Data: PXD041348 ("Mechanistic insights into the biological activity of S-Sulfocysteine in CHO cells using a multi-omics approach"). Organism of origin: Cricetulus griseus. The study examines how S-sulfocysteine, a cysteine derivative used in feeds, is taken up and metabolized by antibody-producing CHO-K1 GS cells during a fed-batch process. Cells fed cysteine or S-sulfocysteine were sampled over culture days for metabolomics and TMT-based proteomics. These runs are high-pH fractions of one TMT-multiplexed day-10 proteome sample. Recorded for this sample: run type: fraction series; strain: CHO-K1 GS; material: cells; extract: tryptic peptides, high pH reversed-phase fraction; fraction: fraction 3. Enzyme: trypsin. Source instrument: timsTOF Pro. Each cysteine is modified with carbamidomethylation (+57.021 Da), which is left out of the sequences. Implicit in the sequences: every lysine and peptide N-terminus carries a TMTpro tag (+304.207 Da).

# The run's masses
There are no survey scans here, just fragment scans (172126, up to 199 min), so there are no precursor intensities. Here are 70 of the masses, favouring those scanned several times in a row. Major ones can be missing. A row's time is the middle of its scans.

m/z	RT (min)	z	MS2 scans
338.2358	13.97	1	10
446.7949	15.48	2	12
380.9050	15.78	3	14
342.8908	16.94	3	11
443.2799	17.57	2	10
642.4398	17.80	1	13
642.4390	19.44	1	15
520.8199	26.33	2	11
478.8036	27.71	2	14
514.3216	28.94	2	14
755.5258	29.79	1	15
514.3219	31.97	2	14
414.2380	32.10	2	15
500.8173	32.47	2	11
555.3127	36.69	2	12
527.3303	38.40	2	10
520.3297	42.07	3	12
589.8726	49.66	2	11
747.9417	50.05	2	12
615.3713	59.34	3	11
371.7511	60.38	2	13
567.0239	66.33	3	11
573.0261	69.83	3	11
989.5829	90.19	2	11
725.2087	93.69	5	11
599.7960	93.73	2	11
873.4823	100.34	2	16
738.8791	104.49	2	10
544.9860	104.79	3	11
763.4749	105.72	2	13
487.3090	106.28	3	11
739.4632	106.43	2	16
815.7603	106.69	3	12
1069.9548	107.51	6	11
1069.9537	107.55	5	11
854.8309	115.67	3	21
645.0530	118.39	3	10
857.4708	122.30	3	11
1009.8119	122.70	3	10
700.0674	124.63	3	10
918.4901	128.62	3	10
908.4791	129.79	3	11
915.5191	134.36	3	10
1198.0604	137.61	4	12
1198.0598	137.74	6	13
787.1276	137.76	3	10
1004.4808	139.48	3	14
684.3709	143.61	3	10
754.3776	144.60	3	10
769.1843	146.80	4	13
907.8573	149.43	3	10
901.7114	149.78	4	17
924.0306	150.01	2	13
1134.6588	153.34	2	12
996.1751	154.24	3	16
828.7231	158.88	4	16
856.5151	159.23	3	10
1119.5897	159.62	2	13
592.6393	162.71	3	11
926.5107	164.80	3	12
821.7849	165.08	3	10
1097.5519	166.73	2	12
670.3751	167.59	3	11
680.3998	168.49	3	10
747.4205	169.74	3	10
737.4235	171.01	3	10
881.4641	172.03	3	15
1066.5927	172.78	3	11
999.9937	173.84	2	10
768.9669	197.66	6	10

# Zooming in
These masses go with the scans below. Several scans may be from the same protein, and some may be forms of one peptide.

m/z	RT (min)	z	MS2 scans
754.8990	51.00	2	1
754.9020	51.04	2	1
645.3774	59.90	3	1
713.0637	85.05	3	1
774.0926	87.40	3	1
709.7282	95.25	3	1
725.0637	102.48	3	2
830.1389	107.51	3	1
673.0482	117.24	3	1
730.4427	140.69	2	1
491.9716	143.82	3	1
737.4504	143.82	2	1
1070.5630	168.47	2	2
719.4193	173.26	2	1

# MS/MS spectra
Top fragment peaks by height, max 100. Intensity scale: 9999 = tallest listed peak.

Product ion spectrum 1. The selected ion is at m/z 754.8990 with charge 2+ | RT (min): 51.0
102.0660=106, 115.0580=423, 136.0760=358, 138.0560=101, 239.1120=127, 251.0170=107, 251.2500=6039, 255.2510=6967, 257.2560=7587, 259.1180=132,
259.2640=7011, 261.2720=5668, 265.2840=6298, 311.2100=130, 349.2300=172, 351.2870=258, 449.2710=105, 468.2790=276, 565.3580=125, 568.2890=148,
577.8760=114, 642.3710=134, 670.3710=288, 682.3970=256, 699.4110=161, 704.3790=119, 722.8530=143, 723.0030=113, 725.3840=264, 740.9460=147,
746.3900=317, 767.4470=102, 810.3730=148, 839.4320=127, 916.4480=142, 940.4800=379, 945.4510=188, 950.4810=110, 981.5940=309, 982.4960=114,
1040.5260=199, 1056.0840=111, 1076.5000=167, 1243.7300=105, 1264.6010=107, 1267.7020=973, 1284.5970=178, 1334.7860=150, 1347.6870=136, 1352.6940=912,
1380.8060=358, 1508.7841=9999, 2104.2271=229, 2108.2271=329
Marked peaks: 565.3580 is y2 +NK | 725.3840 is y3 +C | 839.4320 is y4 +N | 940.4800 is y5 +T | 468.2790 is b1 +Y | 670.3710 is b3 +TT | 642.3710 is a3 | 746.3900 is parent-NH3++ | 136.0760 is Y immonium
Shortlist:
- YTTNCNK, highly likely
Protein: Zinc finger protein (H671_xg19975, A0A061I190)

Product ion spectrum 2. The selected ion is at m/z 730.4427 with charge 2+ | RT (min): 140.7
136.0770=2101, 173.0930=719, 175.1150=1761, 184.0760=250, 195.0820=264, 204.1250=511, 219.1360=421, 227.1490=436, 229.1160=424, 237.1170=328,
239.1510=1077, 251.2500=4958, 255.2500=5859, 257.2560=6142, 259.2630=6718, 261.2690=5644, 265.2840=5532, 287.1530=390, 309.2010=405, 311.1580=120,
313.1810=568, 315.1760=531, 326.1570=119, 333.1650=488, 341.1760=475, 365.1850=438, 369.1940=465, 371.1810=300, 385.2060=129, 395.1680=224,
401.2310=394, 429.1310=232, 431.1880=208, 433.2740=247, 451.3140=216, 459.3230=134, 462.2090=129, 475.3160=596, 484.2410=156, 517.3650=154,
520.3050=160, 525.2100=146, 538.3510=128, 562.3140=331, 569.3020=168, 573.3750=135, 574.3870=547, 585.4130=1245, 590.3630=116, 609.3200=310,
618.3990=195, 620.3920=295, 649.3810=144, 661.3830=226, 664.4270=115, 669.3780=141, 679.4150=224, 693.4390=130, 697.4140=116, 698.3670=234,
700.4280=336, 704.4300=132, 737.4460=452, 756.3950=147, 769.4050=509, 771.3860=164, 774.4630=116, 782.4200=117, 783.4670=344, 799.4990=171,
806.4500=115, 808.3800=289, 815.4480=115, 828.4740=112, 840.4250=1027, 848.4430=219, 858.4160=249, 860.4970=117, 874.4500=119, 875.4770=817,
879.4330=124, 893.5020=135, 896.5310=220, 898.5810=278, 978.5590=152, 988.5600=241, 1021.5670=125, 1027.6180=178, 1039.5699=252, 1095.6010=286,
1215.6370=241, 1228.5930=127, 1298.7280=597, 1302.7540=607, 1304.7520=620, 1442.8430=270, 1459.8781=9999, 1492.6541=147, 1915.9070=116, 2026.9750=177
Marked peaks: 585.4130 is y5 | 700.4280 is y6 +D | 799.4990 is y7 +V | 898.5810 is y8 +V | 1027.6180 is y9 +E | 433.2740 is b1 +Q | 562.3140 is b2 +E | 661.3830 is b3 +V | 875.4770 is b5 +VD | 988.5600 is b6 +L | 1459.8781 is parent
Shortlist:
- QEVVDLLLAR, highly likely
Protein: a variant or close relative of Ankyrin repeat domain-containing protein 17 (Ankrd17, A0A8C2MEW3)

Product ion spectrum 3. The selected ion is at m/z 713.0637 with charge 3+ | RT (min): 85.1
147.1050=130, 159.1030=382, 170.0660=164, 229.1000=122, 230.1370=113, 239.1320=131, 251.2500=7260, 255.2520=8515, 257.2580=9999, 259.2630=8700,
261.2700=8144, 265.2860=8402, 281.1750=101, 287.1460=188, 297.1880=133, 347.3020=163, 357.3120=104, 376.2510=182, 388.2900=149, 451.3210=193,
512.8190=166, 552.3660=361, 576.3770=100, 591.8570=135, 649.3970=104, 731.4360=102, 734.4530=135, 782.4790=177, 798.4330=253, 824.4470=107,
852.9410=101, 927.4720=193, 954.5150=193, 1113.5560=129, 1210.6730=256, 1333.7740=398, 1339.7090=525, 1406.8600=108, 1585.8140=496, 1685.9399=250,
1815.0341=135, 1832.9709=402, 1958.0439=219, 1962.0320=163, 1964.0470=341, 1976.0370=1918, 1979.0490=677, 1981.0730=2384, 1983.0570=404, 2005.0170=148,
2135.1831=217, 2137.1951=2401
Marked peaks: 451.3210 is y1 +K | 552.3660 is y2 +T | 798.4330 is y4 +MD | 927.4720 is y5 +E | 1113.5560 is y6 +W | 376.2510 is b1 +A | 512.8190 is b4++ +KES | 1585.8140 is b8
Shortlist:
- AKESWEMDTK, highly likely
Protein: peptidylprolyl isomerase (H671_1g3255, A0A061II56)

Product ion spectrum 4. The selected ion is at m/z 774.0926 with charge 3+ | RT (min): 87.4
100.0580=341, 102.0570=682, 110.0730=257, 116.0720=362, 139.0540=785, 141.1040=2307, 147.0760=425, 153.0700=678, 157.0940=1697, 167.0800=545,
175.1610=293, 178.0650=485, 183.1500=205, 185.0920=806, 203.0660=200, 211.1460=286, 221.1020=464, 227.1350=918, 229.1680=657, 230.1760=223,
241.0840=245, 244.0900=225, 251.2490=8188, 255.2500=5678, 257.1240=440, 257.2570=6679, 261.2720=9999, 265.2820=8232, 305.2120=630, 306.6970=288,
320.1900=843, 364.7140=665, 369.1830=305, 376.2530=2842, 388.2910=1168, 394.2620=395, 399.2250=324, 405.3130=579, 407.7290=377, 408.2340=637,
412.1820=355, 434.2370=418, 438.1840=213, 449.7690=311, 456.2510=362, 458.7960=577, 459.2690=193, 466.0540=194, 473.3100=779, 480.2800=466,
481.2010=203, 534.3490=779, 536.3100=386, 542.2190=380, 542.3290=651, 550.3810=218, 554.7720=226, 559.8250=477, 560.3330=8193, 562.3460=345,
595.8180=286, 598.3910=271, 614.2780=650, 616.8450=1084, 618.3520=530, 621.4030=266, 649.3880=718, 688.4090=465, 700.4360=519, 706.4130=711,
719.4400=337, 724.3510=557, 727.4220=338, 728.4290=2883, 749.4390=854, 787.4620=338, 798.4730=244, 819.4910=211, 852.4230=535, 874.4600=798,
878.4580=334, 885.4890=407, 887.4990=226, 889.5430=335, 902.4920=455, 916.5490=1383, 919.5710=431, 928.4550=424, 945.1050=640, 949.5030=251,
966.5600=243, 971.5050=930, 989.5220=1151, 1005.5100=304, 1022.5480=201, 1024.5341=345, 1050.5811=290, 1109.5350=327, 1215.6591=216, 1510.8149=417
Marked peaks: 749.4390 is y4 | 1022.5480 is y7 +GSE | 616.8450 is y9++ +PL | 376.2530 is b1 +A | 473.3100 is b2 +P | 560.3330 is b3 +S | 728.4290 is b5 +PA | 902.4920 is b7 +SS | 989.5220 is b8 +S | 203.0660 is y2-NH3 | 1005.5100 is y7-NH3 | 1215.6591 is y9-NH3 | 542.3290 is b3-H2O | 971.5050 is b8-H2O | 700.4360 is a5 | 649.3880 is SEK internal | 916.5490 is PLGSEK internal
Shortlist:
- APSPASSSVPLGSEKPSN, almost certain
Protein: Ankyrin repeat domain-containing protein 17 (Ankrd17, A0A8C2MEW3)

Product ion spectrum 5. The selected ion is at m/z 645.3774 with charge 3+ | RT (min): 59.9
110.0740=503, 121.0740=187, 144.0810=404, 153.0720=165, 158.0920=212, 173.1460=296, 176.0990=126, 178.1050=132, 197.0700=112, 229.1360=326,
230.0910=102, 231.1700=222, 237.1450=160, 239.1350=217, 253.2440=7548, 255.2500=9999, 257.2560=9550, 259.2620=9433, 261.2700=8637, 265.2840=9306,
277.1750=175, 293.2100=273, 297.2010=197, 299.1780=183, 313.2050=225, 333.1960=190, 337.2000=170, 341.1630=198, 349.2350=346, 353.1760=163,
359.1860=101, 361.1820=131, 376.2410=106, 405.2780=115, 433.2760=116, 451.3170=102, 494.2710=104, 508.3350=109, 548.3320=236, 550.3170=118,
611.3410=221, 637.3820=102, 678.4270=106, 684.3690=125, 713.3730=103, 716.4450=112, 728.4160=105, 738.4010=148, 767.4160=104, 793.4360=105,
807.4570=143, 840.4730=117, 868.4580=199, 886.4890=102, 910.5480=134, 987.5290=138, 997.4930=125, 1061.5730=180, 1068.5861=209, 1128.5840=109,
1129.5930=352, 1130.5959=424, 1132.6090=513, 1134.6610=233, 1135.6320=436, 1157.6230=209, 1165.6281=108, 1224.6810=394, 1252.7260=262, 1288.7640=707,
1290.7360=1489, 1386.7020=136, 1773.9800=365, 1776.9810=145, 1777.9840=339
Marked peaks: 451.3170 is y1 +K | 611.3410 is y2 +C | 868.4580 is y5 +GEA | 997.4930 is y6 +E | 1252.7260 is b6
Shortlist:
- KTVEGEACK, highly likely
Protein: peptidylprolyl isomerase (H671_1g3255, A0A061II56)

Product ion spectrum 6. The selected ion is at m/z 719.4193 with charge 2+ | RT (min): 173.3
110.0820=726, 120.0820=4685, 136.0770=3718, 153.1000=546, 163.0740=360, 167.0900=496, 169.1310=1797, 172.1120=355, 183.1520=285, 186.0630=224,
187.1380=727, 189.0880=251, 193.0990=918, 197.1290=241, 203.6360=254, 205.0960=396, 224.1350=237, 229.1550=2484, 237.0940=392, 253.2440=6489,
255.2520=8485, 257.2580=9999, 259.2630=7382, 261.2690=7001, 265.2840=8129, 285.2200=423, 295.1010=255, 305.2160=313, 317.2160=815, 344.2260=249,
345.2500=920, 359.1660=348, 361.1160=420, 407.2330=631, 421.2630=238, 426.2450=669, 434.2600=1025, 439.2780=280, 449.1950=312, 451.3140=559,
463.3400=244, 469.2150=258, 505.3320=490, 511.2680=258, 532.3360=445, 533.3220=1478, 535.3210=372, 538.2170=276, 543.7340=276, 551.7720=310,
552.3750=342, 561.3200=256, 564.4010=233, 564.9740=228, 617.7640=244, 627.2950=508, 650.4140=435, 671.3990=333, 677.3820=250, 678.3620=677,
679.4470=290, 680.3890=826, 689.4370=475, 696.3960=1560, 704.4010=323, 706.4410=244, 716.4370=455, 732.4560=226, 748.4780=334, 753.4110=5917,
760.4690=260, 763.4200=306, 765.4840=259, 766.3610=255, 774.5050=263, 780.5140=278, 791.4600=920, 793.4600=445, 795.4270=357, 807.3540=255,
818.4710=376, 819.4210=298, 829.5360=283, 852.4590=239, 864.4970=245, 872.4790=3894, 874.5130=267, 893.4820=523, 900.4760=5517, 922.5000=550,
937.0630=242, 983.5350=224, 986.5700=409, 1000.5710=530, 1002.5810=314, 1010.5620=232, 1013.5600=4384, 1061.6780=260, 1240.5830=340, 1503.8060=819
Marked peaks: no assignments
Shortlist: none found

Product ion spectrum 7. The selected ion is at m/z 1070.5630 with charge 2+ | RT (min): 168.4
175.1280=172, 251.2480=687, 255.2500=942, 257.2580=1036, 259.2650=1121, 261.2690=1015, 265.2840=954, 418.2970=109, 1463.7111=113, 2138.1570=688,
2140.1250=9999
Marked peaks: 418.2970 is b1 +L | 2140.1250 is parent
Shortlist:
- LTSSVSCALDEAAAALTR, about even
Protein: Ankyrin repeat domain-containing protein 17 (Ankrd17, A0A8C2MEW3), if the peptide is right

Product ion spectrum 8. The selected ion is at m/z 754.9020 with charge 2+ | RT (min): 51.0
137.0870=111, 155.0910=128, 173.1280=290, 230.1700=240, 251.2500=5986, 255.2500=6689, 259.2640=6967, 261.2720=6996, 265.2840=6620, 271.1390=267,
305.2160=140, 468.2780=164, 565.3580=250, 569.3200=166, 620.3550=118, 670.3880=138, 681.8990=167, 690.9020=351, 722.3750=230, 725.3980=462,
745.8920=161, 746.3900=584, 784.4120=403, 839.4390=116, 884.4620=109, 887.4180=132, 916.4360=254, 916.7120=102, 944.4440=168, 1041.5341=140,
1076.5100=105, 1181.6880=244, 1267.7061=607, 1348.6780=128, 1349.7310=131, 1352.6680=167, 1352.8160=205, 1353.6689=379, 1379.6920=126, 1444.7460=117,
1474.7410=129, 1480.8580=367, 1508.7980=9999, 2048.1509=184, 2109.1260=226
The same precursor as scan 1 and at about the same time. Shared peaks include scan 1's b1, y2, y3 and y4.
Marked peaks: 565.3580 is y2 +NK | 725.3980 is y3 +C | 839.4390 is y4 +N | 1041.5341 is y6 +TT | 468.2780 is b1 +Y | 569.3200 is b2 +T | 784.4120 is b4 +TN | 944.4440 is b5 +C | 745.8920 is parent-H2O++ | 746.3900 is parent-NH3++ | 1508.7980 is parent | 305.2160 is cleaved tag
Shortlist:
- YTTNCNK, highly likely
Protein: Zinc finger protein (H671_xg19975, A0A061I190)

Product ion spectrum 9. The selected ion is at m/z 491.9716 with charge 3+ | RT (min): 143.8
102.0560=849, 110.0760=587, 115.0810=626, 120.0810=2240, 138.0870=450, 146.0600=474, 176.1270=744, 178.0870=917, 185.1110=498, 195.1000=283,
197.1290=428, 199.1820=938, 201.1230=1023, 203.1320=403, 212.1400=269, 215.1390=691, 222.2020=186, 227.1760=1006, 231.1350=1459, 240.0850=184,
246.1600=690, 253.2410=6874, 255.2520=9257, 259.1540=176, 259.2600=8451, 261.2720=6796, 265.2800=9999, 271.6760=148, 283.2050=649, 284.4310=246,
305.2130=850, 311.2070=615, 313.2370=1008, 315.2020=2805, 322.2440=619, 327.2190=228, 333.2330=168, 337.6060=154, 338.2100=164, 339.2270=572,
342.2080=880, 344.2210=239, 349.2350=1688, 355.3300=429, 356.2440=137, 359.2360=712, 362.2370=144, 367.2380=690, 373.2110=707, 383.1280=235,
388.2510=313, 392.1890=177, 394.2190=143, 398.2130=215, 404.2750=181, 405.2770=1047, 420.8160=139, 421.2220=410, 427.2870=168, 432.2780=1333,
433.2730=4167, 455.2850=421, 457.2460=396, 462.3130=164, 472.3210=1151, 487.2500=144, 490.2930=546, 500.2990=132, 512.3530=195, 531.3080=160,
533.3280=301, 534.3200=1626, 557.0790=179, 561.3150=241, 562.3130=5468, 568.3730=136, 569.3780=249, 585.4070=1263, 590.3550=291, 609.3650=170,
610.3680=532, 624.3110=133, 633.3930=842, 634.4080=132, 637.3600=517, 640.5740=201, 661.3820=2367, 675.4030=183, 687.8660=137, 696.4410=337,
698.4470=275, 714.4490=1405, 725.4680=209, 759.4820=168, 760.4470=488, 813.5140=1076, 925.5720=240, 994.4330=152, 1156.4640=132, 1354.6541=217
Marked peaks: 246.1600 is y2 +AR | 359.2360 is y3 +L | 472.3210 is y4 +L | 585.4070 is y5 +L | 714.4490 is y6 +E | 813.5140 is y7 +V | 433.2730 is b1 +Q | 562.3130 is b2 +E | 661.3820 is b3 +V | 760.4470 is b4 +V | 342.2080 is y3-NH3 | 568.3730 is y5-NH3 | 696.4410 is y6-H2O | 405.2770 is a1 | 534.3200 is a2 | 633.3930 is a3 | 455.2850 is VELL internal | 102.0560 is E immonium | 305.2130 is cleaved tag
Shortlist:
- QEVVELLLAR, almost certain
Protein: Ankyrin repeat domain-containing protein 17 (Ankrd17, A0A8C2MEW3)

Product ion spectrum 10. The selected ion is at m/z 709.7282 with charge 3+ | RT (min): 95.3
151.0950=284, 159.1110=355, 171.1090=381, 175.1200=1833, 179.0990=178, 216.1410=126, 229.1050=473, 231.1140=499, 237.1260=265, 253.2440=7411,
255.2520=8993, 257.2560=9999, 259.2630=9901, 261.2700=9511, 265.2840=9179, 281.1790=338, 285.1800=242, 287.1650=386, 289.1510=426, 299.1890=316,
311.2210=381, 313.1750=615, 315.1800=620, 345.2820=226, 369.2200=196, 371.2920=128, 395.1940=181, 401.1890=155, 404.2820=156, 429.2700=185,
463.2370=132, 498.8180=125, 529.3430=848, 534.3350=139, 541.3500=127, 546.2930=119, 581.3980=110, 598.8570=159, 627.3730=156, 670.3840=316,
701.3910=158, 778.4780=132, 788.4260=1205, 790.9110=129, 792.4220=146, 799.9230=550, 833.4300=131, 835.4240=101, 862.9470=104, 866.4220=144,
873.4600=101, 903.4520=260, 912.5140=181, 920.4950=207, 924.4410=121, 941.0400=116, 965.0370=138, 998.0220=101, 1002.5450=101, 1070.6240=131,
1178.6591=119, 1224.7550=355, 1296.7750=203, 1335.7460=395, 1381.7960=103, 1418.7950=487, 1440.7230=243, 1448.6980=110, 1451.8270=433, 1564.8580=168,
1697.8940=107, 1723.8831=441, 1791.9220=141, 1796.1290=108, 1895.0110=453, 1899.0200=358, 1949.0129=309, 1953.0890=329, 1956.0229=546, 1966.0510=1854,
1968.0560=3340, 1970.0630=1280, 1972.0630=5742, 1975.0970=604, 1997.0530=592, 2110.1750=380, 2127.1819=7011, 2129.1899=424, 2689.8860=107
Marked peaks: 175.1200 is y1 +R | 529.3430 is y5 | 701.3910 is y7 +GD | 788.4260 is y8 +S | 903.4520 is y9 +D | 1335.7460 is y10 +K | 1723.8831 is y13 +CID | 404.2820 is b1 +V | 792.4220 is b4 +CID | 670.3840 is b6++ +KD | 799.9230 is b9++ +SGD | 1697.8940 is b10 +V | 920.4950 is b12++ +AA | 1953.0890 is b13 +L | 546.2930 is b2-H2O | 790.9110 is b9-H2O++ | 2127.1819 is parent
Shortlist:
- VCIDKDSGDVAALR, highly likely
Protein: Signal transducer and activator of transcription (I79_011713, G3HLW9)

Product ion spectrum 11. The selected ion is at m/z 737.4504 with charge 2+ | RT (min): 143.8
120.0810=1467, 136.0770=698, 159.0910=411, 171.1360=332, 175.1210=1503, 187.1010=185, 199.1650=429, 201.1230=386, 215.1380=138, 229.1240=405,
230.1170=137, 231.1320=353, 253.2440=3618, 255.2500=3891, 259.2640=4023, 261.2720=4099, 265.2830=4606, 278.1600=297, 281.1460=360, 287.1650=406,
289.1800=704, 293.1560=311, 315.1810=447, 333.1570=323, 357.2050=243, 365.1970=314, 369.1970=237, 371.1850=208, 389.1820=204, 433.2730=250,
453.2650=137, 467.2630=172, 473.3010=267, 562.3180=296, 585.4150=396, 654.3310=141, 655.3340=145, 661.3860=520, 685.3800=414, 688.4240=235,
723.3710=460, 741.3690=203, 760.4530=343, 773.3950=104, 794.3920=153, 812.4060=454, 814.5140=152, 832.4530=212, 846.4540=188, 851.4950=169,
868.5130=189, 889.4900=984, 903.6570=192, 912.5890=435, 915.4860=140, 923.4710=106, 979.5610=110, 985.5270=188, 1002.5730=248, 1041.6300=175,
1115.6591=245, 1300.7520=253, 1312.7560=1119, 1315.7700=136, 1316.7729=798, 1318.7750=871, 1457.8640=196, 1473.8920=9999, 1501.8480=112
The same neutral mass as scan 9, at another charge and at about the same time. Shared peaks include scan 9's b1, b2, b3, b4 and y5.
Marked peaks: 175.1210 is y1 +R | 585.4150 is y5 | 912.5890 is y8 +VVE | 1041.6300 is y9 +E | 433.2730 is b1 +Q | 562.3180 is b2 +E | 661.3860 is b3 +V | 760.4530 is b4 +V | 889.4900 is b5 +E | 1002.5730 is b6 +L | 1115.6591 is b7 +L | 1473.8920 is parent
Shortlist:
- QEVVELLLAR, highly likely
Protein: Ankyrin repeat domain-containing protein 17 (Ankrd17, A0A8C2MEW3)

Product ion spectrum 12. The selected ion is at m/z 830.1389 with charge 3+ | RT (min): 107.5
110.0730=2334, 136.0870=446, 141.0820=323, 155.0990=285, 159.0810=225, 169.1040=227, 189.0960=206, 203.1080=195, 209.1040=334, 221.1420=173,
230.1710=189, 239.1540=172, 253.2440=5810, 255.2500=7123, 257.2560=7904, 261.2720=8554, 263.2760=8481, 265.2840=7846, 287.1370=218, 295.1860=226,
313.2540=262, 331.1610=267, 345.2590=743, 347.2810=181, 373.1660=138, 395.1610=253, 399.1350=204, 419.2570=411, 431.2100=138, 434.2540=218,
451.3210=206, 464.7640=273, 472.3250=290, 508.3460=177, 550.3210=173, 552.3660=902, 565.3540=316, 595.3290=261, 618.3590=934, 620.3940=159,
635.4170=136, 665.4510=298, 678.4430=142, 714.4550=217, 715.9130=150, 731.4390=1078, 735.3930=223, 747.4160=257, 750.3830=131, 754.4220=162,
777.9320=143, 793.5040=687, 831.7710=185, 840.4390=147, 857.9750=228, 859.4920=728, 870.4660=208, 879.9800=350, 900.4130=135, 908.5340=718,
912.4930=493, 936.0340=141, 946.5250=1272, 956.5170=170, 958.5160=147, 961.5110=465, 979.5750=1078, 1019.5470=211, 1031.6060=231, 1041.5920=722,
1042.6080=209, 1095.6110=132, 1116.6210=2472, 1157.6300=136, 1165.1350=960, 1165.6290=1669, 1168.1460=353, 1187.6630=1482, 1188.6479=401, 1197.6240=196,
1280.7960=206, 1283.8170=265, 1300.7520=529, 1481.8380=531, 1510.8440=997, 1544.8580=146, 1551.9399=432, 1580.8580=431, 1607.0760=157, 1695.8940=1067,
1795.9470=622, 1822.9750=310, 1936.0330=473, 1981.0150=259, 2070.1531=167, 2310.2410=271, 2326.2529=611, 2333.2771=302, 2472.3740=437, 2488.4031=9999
Marked peaks: 451.3210 is y1 +K | 552.3660 is y2 +T | 665.4510 is y3 +L | 793.5040 is y4 +Q | 908.5340 is y5 +D | 979.5750 is y6 +A | 1116.6210 is y7 +H | 1187.6630 is y8 +A | 1300.7520 is y9 +L | 936.0340 is y14++ | 2070.1531 is y16 +AQ | 419.2570 is b1 +N | 618.3590 is b3 +AQ | 731.4390 is b4 +L | 859.4920 is b5 +Q | 946.5250 is b6 +S | 1188.6479 is b8 +LE | 1580.8580 is b12 | 1695.8940 is b13 +D | 912.4930 is b14++ +Q | 1019.5470 is b16++ +LT | 1041.5920 is b7-H2O | 2488.4031 is parent | 110.0730 is H immonium
Shortlist:
- NAQLQSLELAHADQLTK, almost certain
Protein: Ankyrin repeat domain-containing protein 17 (Ankrd17, A0A8C2MEW3)

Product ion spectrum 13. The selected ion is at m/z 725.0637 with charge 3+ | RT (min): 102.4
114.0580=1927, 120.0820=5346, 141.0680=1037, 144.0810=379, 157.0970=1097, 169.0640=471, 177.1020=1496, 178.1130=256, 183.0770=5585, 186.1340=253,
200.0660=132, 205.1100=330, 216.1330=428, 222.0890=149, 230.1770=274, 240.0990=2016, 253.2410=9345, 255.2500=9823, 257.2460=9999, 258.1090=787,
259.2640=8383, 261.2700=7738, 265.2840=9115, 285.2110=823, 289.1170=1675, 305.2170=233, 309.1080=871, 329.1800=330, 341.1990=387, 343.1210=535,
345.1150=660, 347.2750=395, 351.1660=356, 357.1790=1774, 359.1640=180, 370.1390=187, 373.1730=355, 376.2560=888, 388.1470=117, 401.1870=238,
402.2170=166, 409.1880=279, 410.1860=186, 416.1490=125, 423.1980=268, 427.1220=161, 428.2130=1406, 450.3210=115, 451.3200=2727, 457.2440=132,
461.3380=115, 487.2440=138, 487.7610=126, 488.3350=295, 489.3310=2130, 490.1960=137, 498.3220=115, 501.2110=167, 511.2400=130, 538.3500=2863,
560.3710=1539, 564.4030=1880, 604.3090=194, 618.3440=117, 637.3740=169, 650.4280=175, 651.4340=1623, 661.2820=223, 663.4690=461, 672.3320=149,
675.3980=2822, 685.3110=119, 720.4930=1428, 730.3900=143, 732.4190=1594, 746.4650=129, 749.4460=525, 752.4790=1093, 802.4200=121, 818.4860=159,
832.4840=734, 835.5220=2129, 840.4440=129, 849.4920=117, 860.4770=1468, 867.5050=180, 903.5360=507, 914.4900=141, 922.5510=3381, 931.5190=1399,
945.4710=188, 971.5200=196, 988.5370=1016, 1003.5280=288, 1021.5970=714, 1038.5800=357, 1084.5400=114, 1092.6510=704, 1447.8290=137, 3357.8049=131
Marked peaks: 451.3200 is y1 +K | 538.3500 is y2 +S | 651.4340 is y3 +L | 752.4790 is y4 +T | 867.5050 is y5 +D | 1038.5800 is y7 +GN | 376.2560 is b1 +A | 489.3310 is b2 +I | 560.3710 is b3 +A | 675.3980 is b4 +D | 732.4190 is b5 +G | 860.4770 is b6 +Q | 931.5190 is b7 +A | 988.5370 is b8 +G | 849.4920 is y5-H2O | 914.4900 is b7-NH3 | 971.5200 is b8-NH3 | 461.3380 is a2 | 832.4840 is a6 | 388.1470 is GNDT internal | 120.0820 is F immonium
Shortlist:
- AIADGQAGFGNDTLSK, almost certain
Protein: YTH domain-containing family protein (Ythdf3, A0A8C2MVC1)

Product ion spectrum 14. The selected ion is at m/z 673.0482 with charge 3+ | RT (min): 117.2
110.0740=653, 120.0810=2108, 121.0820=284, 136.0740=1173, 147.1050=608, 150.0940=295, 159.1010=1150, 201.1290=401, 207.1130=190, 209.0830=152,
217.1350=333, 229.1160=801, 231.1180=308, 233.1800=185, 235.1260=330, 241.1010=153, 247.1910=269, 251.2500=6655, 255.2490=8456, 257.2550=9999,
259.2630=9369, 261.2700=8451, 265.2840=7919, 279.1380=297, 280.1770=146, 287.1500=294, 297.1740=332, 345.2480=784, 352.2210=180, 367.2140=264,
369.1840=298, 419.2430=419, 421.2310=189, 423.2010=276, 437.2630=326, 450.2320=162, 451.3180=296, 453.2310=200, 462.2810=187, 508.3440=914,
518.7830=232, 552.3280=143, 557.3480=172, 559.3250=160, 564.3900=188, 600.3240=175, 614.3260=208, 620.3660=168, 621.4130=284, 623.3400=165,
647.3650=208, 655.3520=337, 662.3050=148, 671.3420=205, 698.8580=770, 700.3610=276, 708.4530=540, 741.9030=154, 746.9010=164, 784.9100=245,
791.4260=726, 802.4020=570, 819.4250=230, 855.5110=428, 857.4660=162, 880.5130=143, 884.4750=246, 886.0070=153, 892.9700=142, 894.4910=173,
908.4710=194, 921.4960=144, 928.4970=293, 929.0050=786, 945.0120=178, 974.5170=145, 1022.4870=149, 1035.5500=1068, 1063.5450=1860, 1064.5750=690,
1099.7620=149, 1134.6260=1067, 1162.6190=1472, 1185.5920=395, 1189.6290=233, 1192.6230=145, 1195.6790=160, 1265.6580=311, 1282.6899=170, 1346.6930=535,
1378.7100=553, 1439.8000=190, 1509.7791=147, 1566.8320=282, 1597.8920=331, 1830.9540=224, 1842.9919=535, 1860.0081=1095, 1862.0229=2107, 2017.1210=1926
Marked peaks: 451.3180 is y1 +K | 508.3440 is y2 +G | 708.4530 is y4 +SL | 855.5110 is y5 +F | 1597.8920 is y11 | 819.4250 is b4 | 1063.5450 is b6 +PF | 1162.6190 is b7 +V | 655.3520 is b8++ +F | 698.8580 is b9++ +S | 1509.7791 is b10 +L | 1566.8320 is b11 +G | 559.3250 is b2-NH3 | 802.4020 is b4-NH3 | 450.2320 is b5-NH3++ | 1378.7100 is b9-H2O | 746.9010 is b10-NH3++ | 791.4260 is a4 | 1035.5500 is a6 | 2017.1210 is parent | 120.0810 is F immonium
Shortlist:
- DRNEPFVFSLGK, highly likely
Protein: peptidylprolyl isomerase (H671_1g3255, A0A061II56)

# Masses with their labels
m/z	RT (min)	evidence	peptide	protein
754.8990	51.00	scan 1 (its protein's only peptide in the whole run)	YTTNCNK	Zinc finger protein (A0A061I190) (rests on one peptide)
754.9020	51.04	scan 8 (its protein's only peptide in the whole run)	YTTNCNK	Zinc finger protein (A0A061I190) (rests on one peptide)
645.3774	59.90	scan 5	KTVEGEACK	peptidylprolyl isomerase (A0A061II56)
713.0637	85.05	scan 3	AKESWEMDTK	peptidylprolyl isomerase (A0A061II56)
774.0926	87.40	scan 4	APSPASSSVPLGSEKPSN	Ankrd17
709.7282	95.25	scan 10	VCIDKDSGDVAALR	Signal transducer and activator of transcription (G3HLW9)
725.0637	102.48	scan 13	AIADGQAGFGNDTLSK	Ythdf3
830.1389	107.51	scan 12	NAQLQSLELAHADQLTK	Ankrd17
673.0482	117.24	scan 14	DRNEPFVFSLGK	peptidylprolyl isomerase (A0A061II56)
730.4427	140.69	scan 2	QEVVDLLLAR	a variant or close relative of Ankrd17
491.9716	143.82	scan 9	QEVVELLLAR	Ankrd17
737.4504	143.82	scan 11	QEVVELLLAR	Ankrd17
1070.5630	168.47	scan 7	LTSSVSCALDEAAAALTR (uncertain)	Ankrd17, if the peptide is right
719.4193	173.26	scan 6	unlabelled	-

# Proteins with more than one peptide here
- Scans 2, 4, 9, 11 and 12: 4 peptides of Ankyrin repeat domain-containing protein 17 (Ankrd17, A0A8C2MEW3) or of its close relatives. Scan 7 may belong here too.
- Scans 3, 5 and 14: 3 peptides of peptidylprolyl isomerase (H671_1g3255, A0A061II56). These scans cover residues 72-83, 278-287 and 457-465 of its 1017 residues.